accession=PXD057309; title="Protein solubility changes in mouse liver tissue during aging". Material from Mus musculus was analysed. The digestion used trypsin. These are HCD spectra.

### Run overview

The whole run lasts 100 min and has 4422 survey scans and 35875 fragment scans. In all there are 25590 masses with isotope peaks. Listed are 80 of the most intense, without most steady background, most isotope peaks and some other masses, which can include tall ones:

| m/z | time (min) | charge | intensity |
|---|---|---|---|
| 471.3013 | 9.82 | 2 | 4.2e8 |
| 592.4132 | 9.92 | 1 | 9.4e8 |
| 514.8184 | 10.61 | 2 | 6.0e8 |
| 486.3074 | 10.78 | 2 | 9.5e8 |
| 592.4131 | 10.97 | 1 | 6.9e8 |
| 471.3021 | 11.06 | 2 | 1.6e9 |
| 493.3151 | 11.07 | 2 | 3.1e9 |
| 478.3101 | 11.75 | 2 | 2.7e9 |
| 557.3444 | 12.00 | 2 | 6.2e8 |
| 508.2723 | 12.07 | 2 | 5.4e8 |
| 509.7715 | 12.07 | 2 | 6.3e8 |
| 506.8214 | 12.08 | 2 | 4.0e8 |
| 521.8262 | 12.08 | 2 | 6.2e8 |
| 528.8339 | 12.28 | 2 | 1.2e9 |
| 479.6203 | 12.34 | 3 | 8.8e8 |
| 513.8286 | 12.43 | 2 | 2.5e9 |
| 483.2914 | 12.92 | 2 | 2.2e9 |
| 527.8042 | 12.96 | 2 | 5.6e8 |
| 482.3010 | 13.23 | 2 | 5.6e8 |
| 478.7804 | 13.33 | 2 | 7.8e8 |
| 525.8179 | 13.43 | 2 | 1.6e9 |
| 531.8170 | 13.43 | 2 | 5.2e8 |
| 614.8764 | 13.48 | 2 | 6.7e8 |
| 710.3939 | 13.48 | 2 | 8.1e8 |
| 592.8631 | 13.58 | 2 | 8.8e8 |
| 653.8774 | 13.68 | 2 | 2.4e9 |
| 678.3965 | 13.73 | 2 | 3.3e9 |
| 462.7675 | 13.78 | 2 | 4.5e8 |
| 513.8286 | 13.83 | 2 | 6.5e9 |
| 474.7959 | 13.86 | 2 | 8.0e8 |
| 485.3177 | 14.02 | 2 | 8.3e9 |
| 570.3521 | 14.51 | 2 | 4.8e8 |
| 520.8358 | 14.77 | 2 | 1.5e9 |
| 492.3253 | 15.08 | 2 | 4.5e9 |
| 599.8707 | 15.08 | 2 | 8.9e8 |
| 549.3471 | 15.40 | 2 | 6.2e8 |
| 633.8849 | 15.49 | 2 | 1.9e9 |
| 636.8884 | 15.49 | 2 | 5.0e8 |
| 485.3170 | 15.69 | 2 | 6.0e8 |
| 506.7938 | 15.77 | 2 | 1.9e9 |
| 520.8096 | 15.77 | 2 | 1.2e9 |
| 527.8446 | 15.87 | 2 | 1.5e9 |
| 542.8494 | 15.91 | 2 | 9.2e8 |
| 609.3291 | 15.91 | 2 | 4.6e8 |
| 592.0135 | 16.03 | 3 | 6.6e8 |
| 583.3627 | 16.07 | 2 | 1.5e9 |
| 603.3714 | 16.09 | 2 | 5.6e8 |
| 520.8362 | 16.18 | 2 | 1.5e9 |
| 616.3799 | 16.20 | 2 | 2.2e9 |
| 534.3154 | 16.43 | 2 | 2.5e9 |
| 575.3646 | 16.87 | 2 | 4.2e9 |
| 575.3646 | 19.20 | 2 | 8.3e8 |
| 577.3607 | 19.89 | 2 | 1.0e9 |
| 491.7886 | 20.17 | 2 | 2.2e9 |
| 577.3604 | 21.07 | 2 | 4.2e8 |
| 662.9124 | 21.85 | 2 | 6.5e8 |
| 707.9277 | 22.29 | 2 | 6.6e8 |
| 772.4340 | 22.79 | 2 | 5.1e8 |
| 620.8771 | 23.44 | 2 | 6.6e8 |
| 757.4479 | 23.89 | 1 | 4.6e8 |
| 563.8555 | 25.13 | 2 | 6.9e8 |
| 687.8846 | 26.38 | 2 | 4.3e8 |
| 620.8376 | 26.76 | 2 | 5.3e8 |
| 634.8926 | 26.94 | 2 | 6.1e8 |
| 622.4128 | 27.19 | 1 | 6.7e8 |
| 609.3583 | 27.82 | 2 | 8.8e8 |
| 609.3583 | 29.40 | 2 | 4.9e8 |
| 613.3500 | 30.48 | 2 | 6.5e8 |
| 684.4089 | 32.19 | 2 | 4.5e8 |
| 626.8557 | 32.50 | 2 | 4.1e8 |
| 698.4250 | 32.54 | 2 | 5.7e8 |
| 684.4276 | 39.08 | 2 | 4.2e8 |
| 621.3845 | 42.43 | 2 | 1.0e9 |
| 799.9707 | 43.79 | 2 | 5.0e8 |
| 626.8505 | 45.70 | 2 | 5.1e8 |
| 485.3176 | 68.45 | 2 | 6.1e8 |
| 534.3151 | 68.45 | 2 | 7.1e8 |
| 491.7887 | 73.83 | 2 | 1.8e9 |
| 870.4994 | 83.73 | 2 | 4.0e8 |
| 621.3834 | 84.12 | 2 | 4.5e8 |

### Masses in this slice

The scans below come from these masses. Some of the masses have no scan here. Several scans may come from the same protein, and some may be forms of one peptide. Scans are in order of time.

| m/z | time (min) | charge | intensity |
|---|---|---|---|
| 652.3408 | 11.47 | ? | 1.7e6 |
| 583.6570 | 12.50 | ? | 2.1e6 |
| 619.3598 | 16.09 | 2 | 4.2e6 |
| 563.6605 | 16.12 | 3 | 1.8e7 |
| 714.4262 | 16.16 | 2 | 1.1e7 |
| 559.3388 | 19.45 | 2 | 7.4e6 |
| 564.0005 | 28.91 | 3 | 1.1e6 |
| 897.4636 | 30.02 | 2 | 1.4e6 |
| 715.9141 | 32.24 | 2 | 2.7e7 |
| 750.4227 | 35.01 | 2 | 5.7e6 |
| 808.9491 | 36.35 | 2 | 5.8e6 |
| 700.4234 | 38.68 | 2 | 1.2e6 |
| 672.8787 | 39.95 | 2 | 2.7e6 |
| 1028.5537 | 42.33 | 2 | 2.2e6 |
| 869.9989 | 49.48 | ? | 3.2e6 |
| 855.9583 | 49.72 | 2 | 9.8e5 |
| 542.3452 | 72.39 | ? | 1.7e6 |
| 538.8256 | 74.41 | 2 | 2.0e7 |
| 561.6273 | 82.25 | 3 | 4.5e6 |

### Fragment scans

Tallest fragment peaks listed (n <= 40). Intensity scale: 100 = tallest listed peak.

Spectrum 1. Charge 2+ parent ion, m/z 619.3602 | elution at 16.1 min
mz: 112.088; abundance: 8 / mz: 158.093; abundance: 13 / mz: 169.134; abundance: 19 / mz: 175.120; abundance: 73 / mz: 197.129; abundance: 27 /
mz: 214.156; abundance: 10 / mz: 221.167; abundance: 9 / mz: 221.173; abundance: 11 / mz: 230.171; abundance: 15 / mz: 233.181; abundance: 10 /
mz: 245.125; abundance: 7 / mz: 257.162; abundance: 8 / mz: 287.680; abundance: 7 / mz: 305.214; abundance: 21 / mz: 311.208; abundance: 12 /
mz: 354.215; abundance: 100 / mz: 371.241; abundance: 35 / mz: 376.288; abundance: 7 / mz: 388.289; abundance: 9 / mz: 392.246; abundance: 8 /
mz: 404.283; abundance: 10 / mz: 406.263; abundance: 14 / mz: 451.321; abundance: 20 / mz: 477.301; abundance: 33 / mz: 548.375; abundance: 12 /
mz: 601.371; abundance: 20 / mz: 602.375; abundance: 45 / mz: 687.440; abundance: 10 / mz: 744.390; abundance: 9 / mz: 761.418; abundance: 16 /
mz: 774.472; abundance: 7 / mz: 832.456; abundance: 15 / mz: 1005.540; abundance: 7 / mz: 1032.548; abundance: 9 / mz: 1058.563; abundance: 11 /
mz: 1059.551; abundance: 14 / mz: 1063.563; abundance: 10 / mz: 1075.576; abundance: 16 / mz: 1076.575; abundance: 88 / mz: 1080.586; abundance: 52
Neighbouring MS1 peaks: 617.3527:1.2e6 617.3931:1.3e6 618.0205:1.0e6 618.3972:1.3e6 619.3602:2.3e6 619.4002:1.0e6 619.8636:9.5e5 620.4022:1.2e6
Best match: [TMTpro]-TAPLSTTSR [0.99]
Protein: Sarcoplasmic/endoplasmic reticulum calcium ATPase 3 (Atp2a3, Q64518)
Assigned peaks:
175.120	y1
761.418	y7
832.456	y8
406.263	b1
477.301	b2
687.440	b4
774.472	b5
158.093	y1-NH3
245.125	y2-NH3
744.390	y7-NH3
112.088	immonium R-NH3
305.214	cleaved tag

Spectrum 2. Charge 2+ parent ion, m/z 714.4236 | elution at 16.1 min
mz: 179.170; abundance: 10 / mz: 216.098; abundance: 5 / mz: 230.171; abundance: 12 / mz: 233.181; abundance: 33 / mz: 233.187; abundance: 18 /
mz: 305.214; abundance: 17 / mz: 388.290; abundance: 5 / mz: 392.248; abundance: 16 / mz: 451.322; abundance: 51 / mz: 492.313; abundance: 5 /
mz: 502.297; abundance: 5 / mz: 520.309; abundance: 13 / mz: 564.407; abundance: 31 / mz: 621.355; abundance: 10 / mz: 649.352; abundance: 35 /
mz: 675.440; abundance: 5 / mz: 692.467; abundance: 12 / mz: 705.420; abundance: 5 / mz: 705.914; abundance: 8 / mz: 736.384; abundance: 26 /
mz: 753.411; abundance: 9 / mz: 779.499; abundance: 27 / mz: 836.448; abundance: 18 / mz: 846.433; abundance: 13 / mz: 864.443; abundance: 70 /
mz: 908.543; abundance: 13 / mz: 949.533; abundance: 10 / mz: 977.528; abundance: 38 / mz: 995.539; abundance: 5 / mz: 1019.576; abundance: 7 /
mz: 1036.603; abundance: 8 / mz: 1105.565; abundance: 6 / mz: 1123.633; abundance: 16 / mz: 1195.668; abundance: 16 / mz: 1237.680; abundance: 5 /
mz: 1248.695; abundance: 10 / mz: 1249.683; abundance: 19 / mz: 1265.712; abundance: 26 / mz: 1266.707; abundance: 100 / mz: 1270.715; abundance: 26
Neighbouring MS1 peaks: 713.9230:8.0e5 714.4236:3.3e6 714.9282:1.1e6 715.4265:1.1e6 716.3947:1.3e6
Best match: [TMTpro]-SQESQIK[TMTpro] [0.99]
Protein: Svs2 protein (Semg1, Q3B802)
Assigned peaks:
451.322	y1
564.407	y2
692.467	y3
779.499	y4
908.543	y5
1036.603	y6
392.248	b1
520.309	b2
649.352	b3
736.384	b4
864.443	b5
977.528	b6
675.440	y3-NH3
1019.576	y6-NH3
502.297	b2-H2O
846.433	b5-H2O
492.313	a2
621.355	a3
836.448	a5
949.533	a6
705.420	parent-H2O++
705.914	parent-NH3++
216.098	internal-SQ
305.214	cleaved tag

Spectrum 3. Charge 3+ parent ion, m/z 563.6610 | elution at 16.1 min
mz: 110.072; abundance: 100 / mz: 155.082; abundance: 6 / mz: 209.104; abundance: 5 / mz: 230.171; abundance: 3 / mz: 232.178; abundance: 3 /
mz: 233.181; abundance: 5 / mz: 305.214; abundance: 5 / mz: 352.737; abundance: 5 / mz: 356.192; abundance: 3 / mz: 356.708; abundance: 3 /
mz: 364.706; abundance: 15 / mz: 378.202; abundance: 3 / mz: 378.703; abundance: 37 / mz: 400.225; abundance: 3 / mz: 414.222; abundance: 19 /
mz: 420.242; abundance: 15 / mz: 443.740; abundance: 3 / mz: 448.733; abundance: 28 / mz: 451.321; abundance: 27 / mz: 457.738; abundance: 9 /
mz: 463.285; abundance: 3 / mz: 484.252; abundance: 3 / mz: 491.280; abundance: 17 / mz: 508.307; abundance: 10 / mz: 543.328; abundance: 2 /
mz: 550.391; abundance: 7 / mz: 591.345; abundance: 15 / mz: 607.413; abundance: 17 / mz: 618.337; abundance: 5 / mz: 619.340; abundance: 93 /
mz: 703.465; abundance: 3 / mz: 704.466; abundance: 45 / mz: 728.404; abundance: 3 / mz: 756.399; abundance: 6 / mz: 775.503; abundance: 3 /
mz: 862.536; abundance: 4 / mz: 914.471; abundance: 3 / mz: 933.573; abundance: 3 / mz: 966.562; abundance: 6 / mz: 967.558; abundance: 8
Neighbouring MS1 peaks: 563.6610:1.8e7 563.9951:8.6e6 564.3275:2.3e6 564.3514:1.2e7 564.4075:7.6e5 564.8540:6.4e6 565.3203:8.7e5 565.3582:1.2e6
Best match: [TMTpro]-DAQHASAPGVK[TMTpro] [0.99]
Protein: RNA-binding protein 28 (Rbm28, Q8CGC6)
Assigned peaks:
451.321	y1
550.391	y2
607.413	y3
704.466	y4
352.737	y4++
775.503	y5
862.536	y6
933.573	y7
420.242	b1
491.280	b2
619.340	b3
756.399	b4
378.703	b4++
414.222	b5++
914.471	b6
457.738	b6++
448.733	b6-H2O++
484.252	b7-H2O++
463.285	a2
591.345	a3
728.404	a4
155.082	internal-PG
209.104	internal-HA
110.072	immonium H
305.214	cleaved tag

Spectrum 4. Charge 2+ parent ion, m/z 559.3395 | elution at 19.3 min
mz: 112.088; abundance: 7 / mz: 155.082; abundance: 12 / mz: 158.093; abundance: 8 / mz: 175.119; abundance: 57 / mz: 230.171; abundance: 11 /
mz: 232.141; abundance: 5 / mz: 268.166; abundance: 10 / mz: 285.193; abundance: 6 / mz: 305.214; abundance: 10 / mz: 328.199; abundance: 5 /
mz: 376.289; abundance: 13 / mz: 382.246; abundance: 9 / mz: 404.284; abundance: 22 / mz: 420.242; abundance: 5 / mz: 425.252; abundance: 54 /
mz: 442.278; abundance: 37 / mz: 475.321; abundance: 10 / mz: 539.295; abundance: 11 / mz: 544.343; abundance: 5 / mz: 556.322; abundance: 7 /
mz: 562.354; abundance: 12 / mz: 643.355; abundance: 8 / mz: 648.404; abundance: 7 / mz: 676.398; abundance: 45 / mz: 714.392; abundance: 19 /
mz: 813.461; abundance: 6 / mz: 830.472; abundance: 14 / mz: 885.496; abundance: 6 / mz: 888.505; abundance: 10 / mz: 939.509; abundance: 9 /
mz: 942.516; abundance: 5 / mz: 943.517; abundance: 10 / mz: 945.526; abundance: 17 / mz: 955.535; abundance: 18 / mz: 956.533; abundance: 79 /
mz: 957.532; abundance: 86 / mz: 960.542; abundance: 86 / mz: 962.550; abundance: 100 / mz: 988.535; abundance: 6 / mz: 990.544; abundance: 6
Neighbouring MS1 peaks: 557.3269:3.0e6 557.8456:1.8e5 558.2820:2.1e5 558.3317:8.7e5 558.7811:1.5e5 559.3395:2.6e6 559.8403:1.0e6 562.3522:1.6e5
Best match: [TMTpro]-VASNPGLR [0.99]
Protein: Cyclic GMP-AMP phosphodiesterase SMPDL3A (Smpdl3a, P70158)
Assigned peaks:
175.119	y1
442.278	y4
556.322	y5
643.355	y6
714.392	y7
404.284	b1
475.321	b2
562.354	b3
676.398	b4
830.472	b6
158.093	y1-NH3
328.199	y3-NH3
425.252	y4-NH3
539.295	y5-NH3
544.343	b3-H2O
376.289	a1
648.404	a4
268.166	internal-PGL
112.088	immonium R-NH3
305.214	cleaved tag

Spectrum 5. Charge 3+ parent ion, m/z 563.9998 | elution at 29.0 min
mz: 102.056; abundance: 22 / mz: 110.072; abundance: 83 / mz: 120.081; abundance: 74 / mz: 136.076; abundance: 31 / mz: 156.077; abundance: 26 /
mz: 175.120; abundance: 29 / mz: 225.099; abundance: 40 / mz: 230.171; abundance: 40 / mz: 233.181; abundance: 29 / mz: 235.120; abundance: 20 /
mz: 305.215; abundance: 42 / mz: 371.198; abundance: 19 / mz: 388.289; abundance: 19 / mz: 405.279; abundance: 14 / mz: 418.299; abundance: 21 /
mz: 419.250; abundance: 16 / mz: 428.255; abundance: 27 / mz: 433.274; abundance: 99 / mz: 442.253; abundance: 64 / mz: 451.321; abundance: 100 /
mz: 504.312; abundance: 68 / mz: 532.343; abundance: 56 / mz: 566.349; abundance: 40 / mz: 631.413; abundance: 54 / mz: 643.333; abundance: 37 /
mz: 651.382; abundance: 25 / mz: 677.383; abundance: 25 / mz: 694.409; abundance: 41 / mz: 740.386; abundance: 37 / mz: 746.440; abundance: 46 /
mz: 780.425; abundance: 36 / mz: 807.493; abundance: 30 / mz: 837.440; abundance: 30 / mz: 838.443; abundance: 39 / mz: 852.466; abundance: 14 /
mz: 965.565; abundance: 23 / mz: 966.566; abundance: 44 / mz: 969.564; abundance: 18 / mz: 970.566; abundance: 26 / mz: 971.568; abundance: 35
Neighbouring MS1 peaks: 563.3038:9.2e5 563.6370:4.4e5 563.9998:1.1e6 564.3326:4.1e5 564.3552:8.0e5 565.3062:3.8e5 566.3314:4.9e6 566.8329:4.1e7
Best match: [TMTpro]-QVVDHLQDK[TMTpro] [0.99]
Protein: Cis-retinol/3alpha hydroxysterol short-chain dehydrogenase-like protein (Rdh16f2, Q8K3M1)
Assigned peaks:
451.321	y1
566.349	y2
694.409	y3
807.493	y4
433.274	b1
532.343	b2
631.413	b3
746.440	b4
442.253	b5++
677.383	y3-NH3
405.279	a1
110.072	immonium H
305.215	cleaved tag
Likely co-fragmented peptide: [TMTpro]-QAFEAPPPHAYR, 3+, precursor 563.30. Ions: y1 175.120, b2 504.312, y5 643.333, b3 651.382, y6 740.386, b4 780.425, y7 837.440

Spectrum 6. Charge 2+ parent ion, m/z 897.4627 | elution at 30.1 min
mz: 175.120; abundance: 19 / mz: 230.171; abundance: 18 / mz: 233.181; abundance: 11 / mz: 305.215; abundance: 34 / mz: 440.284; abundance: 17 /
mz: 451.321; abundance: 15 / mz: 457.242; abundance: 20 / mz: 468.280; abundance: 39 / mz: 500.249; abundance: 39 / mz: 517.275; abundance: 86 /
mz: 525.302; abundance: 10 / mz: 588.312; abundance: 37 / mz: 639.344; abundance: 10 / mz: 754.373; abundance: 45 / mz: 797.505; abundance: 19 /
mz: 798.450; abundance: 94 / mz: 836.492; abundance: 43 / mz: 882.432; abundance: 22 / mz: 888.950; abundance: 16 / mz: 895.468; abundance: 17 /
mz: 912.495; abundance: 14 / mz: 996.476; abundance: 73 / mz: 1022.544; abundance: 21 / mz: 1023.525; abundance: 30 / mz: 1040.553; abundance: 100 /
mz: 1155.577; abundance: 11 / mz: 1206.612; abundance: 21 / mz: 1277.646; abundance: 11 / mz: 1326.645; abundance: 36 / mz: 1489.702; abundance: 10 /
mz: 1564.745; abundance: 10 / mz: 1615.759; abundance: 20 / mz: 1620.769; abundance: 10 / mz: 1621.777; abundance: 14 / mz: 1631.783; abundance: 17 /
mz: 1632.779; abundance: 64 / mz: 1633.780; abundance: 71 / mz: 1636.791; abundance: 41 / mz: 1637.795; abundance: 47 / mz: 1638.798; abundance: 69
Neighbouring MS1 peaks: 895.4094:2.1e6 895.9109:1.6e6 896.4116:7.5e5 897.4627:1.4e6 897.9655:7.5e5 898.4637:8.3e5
Best match: [TMTpro]-YGNDQNPLAPSTGR [0.99]
Protein: Bifunctional apoptosis regulator (Bfar, Q8R079)
Assigned peaks:
175.120	y1
517.275	y5
588.312	y6
798.450	y8
912.495	y9
1040.553	y10
1155.577	y11
1326.645	y13
468.280	b1
525.302	b2
639.344	b3
754.373	b4
882.432	b5
996.476	b6
1206.612	b8
1277.646	b9
500.249	y5-NH3
895.468	y9-NH3
1022.544	y10-H2O
1023.525	y10-NH3
440.284	a1
888.950	parent-NH3++
305.215	cleaved tag

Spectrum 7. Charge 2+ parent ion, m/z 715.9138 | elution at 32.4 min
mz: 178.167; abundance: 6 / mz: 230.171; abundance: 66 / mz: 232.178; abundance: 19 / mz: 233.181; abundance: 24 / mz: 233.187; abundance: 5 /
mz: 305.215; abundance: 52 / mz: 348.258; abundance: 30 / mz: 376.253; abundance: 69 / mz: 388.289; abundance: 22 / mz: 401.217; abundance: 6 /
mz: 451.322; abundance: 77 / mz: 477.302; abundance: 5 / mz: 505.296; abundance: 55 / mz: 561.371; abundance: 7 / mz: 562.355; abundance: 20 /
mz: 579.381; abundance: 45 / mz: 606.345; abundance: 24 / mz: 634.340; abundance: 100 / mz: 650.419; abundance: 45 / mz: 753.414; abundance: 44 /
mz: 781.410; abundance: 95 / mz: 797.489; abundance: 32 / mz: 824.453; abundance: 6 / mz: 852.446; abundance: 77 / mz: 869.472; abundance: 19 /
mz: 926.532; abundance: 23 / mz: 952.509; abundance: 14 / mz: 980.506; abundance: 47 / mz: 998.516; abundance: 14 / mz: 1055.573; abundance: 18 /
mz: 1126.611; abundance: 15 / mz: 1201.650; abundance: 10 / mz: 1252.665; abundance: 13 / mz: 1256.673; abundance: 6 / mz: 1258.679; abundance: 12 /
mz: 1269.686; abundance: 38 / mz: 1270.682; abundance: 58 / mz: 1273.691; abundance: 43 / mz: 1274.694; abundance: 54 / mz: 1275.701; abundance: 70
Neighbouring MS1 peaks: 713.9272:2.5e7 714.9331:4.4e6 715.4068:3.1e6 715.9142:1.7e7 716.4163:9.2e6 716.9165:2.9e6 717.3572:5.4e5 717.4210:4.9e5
Best match: [TMTpro]-AEEFAQK[TMTpro] [0.99]
Protein: Trans-1,2-dihydrobenzene-1,2-diol dehydrogenase (Dhdh, Q9DBB8)
Assigned peaks:
451.322	y1
579.381	y2
650.419	y3
797.489	y4
926.532	y5
1055.573	y6
376.253	b1
505.296	b2
634.340	b3
781.410	b4
852.446	b5
980.506	b6
561.371	y2-H2O
562.355	y2-NH3
348.258	a1
477.302	a2
606.345	a3
753.414	a4
824.453	a5
952.509	a6
305.215	cleaved tag

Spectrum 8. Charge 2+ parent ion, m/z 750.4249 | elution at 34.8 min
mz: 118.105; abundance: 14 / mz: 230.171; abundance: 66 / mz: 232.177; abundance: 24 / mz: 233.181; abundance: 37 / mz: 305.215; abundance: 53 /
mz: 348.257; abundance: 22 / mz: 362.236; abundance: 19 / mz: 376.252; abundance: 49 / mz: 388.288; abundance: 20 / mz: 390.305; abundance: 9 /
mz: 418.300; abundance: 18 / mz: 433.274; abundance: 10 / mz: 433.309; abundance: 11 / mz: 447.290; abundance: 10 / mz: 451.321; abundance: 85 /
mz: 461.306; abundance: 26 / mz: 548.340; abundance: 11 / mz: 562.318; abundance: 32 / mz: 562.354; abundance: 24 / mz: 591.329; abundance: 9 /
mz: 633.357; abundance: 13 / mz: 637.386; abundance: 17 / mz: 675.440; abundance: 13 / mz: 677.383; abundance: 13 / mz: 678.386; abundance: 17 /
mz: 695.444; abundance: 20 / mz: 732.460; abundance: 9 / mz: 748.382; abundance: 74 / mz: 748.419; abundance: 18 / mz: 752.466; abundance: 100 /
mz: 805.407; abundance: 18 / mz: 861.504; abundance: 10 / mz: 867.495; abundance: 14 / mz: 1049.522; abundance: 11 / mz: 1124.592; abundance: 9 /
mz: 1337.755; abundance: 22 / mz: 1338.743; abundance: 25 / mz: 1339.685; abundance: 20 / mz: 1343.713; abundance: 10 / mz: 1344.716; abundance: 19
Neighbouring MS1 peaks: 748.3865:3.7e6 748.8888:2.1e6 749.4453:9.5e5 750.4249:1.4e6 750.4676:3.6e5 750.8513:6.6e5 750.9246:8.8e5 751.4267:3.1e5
Best match: [TMTpro]-AGEADGPFK[TMTpro] [0.99]
Protein: Mannose-P-dolichol utilization defect 1 protein (Mpdu1, Q8R0J2)
Assigned peaks:
451.321	y1
695.444	y3
752.466	y4
867.495	y5
1124.592	y8
376.252	b1
433.274	b2
562.318	b3
633.357	b4
748.382	b5
805.407	b6
1049.522	b8
433.309	y1-H2O
348.257	a1
305.215	cleaved tag
Likely co-fragmented peptide: [TMTpro]-AATEALGEK[TMTpro], 2+, precursor 749.45. Ions: b2 447.290, b3 548.340, y3 637.386, b4 677.383, b5 748.419, b6 861.504

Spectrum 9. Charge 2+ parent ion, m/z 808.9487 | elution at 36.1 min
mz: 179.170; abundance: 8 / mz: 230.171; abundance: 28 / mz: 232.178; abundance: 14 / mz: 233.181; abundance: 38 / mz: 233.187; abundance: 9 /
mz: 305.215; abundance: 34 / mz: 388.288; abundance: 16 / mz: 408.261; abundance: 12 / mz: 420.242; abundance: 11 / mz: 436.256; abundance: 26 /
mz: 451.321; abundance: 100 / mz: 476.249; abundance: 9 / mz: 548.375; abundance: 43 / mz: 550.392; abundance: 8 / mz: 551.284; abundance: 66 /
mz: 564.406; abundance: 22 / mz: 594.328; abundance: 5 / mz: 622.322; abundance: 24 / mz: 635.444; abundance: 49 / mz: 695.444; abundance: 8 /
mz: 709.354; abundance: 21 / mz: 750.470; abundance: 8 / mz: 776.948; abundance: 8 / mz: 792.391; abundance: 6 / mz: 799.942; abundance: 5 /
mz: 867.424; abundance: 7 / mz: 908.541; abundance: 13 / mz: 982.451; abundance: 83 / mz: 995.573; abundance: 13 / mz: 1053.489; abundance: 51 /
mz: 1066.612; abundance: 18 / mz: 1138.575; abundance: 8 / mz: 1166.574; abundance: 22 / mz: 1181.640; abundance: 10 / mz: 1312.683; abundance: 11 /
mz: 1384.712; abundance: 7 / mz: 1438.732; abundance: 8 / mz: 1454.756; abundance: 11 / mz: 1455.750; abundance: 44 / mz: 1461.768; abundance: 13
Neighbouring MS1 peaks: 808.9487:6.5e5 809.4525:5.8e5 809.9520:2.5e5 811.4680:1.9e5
Best match: [TMTpro]-MDASTGDAIK[TMTpro] [0.99]
Protein: Fermitin family homolog 2 (Fermt2, Q8CIB5)
Assigned peaks:
451.321	y1
564.406	y2
635.444	y3
750.470	y4
908.541	y6
995.573	y7
1066.612	y8
1181.640	y9
436.256	b1
551.284	b2
622.322	b3
709.354	b4
867.424	b6
982.451	b7
1053.489	b8
1166.574	b9
792.391	b5-H2O
408.261	a1
594.328	a3
1138.575	a9
799.942	parent-H2O++
305.215	cleaved tag

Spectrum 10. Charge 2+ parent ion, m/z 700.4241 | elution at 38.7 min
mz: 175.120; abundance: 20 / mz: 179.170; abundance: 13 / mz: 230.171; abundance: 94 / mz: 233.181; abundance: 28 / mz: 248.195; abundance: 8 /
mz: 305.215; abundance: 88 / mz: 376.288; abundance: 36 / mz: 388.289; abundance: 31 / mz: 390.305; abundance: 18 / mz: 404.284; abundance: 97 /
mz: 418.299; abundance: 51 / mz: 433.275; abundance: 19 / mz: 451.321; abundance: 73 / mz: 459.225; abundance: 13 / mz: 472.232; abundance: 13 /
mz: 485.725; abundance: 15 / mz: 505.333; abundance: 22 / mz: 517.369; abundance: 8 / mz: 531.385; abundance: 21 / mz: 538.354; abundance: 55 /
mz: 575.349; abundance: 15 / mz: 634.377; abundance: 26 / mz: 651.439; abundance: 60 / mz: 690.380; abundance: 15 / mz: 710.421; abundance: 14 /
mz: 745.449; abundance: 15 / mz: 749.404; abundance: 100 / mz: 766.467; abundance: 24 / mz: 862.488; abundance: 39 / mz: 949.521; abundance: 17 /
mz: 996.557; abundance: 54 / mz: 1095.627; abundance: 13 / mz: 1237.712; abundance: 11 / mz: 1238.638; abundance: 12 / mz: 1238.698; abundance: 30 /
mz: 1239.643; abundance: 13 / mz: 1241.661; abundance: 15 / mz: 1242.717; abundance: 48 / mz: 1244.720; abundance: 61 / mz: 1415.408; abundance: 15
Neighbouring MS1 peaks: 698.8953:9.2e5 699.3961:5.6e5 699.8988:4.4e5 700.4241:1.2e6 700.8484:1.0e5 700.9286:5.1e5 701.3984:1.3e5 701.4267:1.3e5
Best match: [TMTpro]-VTEDLSK[TMTpro] [0.99]
Protein: Serine/threonine-protein kinase mTOR (Mtor, Q9JLN9)
Assigned peaks:
451.321	y1
538.354	y2
651.439	y3
766.467	y4
996.557	y6
404.284	b1
505.333	b2
634.377	b3
749.404	b4
862.488	b5
949.521	b6
376.288	a1
305.215	cleaved tag

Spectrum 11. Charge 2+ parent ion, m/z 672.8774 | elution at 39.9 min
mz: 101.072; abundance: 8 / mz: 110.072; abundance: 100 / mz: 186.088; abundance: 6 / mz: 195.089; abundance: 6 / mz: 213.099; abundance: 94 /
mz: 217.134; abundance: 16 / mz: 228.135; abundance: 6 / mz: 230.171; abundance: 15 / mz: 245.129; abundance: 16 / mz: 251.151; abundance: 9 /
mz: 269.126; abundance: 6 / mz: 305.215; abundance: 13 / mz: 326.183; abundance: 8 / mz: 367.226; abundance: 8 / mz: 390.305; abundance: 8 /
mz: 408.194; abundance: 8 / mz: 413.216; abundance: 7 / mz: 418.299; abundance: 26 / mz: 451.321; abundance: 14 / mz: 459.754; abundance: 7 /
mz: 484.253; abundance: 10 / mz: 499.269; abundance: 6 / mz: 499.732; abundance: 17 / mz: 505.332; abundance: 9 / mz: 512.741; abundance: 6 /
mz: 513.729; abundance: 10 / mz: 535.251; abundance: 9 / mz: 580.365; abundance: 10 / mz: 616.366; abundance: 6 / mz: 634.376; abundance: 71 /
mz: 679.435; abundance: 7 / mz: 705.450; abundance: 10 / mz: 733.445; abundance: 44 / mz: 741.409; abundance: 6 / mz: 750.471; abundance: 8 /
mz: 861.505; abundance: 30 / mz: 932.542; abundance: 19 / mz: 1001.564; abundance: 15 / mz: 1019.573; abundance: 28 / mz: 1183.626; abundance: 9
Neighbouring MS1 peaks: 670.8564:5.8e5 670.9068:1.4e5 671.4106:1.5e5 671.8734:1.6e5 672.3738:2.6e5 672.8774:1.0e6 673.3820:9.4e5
Best match: [TMTpro]-LSEVQASLHG [0.99]
Protein: DnaJ homolog subfamily B member 12 (Dnajb12, Q9QYI4)
Assigned peaks:
213.099	y2
326.183	y3
413.216	y4
484.253	y5
418.299	b1
505.332	b2
634.376	b3
733.445	b4
861.505	b5
932.542	b6
1019.573	b7
195.089	y2-H2O
616.366	b3-H2O
1001.564	b7-H2O
390.305	a1
705.450	a4
228.135	internal-VQ
251.151	internal-LH
101.072	immonium Q
110.072	immonium H
305.215	cleaved tag

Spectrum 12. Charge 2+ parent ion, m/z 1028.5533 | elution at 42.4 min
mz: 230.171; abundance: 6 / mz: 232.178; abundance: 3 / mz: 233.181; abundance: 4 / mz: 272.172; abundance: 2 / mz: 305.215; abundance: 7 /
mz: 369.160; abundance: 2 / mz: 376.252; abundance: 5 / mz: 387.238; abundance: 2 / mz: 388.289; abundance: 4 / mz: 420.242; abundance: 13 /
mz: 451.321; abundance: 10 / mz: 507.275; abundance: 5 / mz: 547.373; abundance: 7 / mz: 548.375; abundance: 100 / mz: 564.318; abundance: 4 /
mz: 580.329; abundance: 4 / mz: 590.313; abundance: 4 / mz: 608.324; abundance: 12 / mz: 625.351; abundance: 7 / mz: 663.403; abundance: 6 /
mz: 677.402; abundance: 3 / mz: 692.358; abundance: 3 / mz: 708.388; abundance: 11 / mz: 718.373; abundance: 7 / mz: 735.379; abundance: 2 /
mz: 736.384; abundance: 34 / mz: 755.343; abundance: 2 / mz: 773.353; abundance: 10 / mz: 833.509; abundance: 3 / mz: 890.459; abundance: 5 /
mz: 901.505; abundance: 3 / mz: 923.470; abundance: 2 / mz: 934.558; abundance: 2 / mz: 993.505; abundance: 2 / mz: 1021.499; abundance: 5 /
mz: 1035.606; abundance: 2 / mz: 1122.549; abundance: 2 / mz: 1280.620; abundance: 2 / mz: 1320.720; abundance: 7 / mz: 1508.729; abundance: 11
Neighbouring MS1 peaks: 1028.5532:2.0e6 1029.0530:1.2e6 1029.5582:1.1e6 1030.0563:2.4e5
Best match: [TMTpro]-DSTQPGMTTGLDPK[TMTpro] [0.99]
Protein: LIM domain-containing protein 1 (Limd1, Q9QXD8)
Assigned peaks:
451.321	y1
548.375	y2
663.403	y3
833.509	y5
934.558	y6
1035.606	y7
1320.720	y10
420.242	b1
507.275	b2
608.324	b3
736.384	b4
890.459	b6
1021.499	b7
1122.549	b8
1280.620	b10
1508.729	b12
590.313	b3-H2O
718.373	b4-H2O
580.329	a3
708.388	a4
993.505	a7
305.215	cleaved tag

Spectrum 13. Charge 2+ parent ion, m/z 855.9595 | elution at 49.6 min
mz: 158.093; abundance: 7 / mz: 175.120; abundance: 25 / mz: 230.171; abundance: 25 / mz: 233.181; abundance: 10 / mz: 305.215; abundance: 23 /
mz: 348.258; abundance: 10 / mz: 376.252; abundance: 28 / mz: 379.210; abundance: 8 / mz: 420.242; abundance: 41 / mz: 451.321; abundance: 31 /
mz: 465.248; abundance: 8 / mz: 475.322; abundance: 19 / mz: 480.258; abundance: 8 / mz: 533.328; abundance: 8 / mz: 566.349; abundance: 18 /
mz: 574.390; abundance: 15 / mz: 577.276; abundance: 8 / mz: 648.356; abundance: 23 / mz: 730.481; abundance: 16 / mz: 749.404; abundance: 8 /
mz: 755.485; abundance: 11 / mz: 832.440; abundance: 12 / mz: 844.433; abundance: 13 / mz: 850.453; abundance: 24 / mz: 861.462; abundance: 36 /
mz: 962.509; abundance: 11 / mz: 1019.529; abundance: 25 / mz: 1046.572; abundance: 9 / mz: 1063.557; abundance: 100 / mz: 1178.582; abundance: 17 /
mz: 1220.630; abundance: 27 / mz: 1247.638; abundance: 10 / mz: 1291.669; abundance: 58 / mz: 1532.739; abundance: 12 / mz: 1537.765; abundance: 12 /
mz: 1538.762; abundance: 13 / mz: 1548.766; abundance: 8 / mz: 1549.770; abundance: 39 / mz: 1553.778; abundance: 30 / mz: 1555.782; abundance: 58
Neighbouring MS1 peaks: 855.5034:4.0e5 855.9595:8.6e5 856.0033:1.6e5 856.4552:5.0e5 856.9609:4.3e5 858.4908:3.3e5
Best match: [TMTpro]-DIDTTPVANTFGR [0.99]
Protein: Cytochrome P450 2C55 (Cyp2c55, Q9D816)
Assigned peaks:
175.120	y1
379.210	y3
480.258	y4
861.462	y8
962.509	y9
1063.557	y10
1178.582	y11
1291.669	y12
420.242	b1
533.328	b2
648.356	b3
749.404	b4
850.453	b5
1046.572	b7
158.093	y1-NH3
577.276	y5-NH3
844.433	y8-NH3
832.440	b5-H2O
305.215	cleaved tag

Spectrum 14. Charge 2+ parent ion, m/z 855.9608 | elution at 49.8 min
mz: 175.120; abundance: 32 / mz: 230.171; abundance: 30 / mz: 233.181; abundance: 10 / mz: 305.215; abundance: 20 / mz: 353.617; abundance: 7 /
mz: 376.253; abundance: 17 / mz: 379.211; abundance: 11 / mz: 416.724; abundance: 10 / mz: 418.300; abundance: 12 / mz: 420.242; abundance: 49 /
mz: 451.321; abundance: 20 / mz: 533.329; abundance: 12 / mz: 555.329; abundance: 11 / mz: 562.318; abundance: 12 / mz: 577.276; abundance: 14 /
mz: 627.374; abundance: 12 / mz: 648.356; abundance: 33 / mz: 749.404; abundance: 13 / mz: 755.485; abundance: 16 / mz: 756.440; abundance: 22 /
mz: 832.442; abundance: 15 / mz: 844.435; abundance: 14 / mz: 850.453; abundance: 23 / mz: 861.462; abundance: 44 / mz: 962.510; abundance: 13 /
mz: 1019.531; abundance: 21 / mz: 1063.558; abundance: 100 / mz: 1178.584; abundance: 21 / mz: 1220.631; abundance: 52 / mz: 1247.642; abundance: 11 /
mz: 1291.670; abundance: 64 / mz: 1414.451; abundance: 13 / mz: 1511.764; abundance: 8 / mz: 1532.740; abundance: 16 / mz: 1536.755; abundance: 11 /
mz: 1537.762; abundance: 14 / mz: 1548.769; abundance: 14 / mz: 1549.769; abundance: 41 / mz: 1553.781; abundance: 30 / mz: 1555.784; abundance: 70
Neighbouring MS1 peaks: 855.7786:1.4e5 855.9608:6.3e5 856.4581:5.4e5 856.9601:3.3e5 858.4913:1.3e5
The same precursor as scan 13 and at about the same time. Recurring here: scan 13's b5, y1, y3, y8, y9, y10, y11 and y12.
Best match: [TMTpro]-DIDTTPVANTFGR [0.99]
Protein: Cytochrome P450 2C55 (Cyp2c55, Q9D816)
Assigned peaks:
175.120	y1
379.211	y3
861.462	y8
962.510	y9
1063.558	y10
1178.584	y11
1291.670	y12
420.242	b1
533.329	b2
648.356	b3
749.404	b4
850.453	b5
577.276	y5-NH3
844.435	y8-NH3
832.442	b5-H2O
305.215	cleaved tag

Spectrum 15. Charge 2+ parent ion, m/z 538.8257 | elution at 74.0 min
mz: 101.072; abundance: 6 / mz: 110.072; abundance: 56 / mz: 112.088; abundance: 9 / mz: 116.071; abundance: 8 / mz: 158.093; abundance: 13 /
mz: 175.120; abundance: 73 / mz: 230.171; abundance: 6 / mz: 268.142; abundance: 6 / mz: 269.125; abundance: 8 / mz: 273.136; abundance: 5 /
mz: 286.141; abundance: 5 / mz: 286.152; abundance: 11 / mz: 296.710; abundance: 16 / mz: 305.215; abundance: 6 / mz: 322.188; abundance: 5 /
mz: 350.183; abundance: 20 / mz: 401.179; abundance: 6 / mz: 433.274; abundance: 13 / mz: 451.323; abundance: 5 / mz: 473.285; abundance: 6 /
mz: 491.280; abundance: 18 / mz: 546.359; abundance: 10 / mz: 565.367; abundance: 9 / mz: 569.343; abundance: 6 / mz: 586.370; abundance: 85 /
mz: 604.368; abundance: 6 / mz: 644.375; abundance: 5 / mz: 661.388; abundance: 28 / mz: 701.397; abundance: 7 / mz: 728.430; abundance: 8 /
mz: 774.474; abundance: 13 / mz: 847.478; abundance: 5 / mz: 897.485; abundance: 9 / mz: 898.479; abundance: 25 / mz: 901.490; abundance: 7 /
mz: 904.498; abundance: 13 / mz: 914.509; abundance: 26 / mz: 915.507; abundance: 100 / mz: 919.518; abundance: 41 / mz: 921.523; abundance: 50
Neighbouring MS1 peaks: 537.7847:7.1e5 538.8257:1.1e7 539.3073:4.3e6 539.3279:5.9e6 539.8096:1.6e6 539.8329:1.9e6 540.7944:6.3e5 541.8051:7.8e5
Best match: [TMTpro]-ADLGLQR [0.99]
Protein: Unconventional myosin-Id (Myo1d, Q5SYD0)
Assigned peaks:
175.120	y1
473.285	y4
586.370	y5
701.397	y6
491.280	b2
604.368	b3
661.388	b4
774.474	b5
158.093	y1-NH3
286.152	y2-NH3
569.343	y5-NH3
286.141	internal-DLG
101.072	immonium Q
112.088	immonium R-NH3
305.215	cleaved tag

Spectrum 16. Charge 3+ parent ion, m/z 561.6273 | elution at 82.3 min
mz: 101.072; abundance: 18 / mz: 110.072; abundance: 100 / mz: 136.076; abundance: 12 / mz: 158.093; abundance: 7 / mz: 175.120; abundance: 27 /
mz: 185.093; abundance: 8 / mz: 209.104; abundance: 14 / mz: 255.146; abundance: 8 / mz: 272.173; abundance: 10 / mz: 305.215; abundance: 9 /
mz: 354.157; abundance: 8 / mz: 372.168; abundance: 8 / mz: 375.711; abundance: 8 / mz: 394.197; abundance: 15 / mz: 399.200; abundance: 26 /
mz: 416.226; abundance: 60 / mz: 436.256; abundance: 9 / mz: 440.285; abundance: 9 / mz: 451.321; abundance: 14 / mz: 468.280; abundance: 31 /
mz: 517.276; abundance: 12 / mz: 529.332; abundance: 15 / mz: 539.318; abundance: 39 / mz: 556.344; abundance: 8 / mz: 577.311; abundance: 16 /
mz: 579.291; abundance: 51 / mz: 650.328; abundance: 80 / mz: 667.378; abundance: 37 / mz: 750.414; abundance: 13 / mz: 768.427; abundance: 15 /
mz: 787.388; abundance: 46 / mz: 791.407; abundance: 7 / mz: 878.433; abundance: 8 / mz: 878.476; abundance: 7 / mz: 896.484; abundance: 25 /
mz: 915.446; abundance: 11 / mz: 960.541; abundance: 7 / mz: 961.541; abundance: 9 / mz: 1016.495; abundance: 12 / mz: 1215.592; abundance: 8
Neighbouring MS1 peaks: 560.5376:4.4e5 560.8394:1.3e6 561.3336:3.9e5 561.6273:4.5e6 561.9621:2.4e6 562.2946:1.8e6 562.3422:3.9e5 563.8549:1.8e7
Best match: [TMTpro]-YAQTQHAYPGSR [0.99]
Protein: Nidogen-2 (Nid2, O88322)
Assigned peaks:
175.120	y1
416.226	y4
579.291	y5
650.328	y6
787.388	y7
394.197	y7++
915.446	y8
1016.495	y9
1215.592	y11
468.280	b1
539.318	b2
667.378	b3
768.427	b4
896.484	b5
517.276	b6++
158.093	y1-NH3
399.200	y4-NH3
750.414	b4-H2O
878.476	b5-H2O
440.285	a1
209.104	internal-HA
372.168	internal-HAY
101.072	immonium Q
110.072	immonium H
136.076	immonium Y
305.215	cleaved tag

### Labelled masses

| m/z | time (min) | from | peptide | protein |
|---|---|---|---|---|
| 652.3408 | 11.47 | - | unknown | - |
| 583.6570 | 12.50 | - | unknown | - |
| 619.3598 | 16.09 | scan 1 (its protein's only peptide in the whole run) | [TMTpro]-TAPLSTTSR | Atp2a3 (rests on one peptide) |
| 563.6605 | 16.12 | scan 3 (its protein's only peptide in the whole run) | [TMTpro]-DAQHASAPGVK[TMTpro] | Rbm28 (rests on one peptide) |
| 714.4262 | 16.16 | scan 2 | [TMTpro]-SQESQIK[TMTpro] | Semg1 |
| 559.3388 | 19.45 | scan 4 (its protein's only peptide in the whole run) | [TMTpro]-VASNPGLR | Smpdl3a (rests on one peptide) |
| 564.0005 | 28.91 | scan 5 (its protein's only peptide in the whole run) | [TMTpro]-QVVDHLQDK[TMTpro] | Rdh16f2 (rests on one peptide) |
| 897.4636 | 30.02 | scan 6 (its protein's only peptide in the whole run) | [TMTpro]-YGNDQNPLAPSTGR | Bfar (rests on one peptide) |
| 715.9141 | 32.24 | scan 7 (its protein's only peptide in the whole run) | [TMTpro]-AEEFAQK[TMTpro] | Dhdh (rests on one peptide) |
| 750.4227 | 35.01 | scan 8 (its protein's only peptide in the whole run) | [TMTpro]-AGEADGPFK[TMTpro] | Mpdu1 (rests on one peptide) |
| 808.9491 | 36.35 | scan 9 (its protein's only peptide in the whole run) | [TMTpro]-MDASTGDAIK[TMTpro] | Fermt2 (rests on one peptide) |
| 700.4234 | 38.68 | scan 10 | [TMTpro]-VTEDLSK[TMTpro] | Mtor |
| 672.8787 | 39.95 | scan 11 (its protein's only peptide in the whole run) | [TMTpro]-LSEVQASLHG | Dnajb12 (rests on one peptide) |
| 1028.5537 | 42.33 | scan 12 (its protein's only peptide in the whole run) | [TMTpro]-DSTQPGMTTGLDPK[TMTpro] | Limd1 (rests on one peptide) |
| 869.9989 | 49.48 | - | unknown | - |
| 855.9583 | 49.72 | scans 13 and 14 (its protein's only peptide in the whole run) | [TMTpro]-DIDTTPVANTFGR | Cyp2c55 (rests on one peptide) |
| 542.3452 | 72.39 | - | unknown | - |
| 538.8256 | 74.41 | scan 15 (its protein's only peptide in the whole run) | [TMTpro]-ADLGLQR | Myo1d (rests on one peptide) |
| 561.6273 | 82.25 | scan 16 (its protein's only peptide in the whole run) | [TMTpro]-YAQTQHAYPGSR | Nid2 (rests on one peptide) |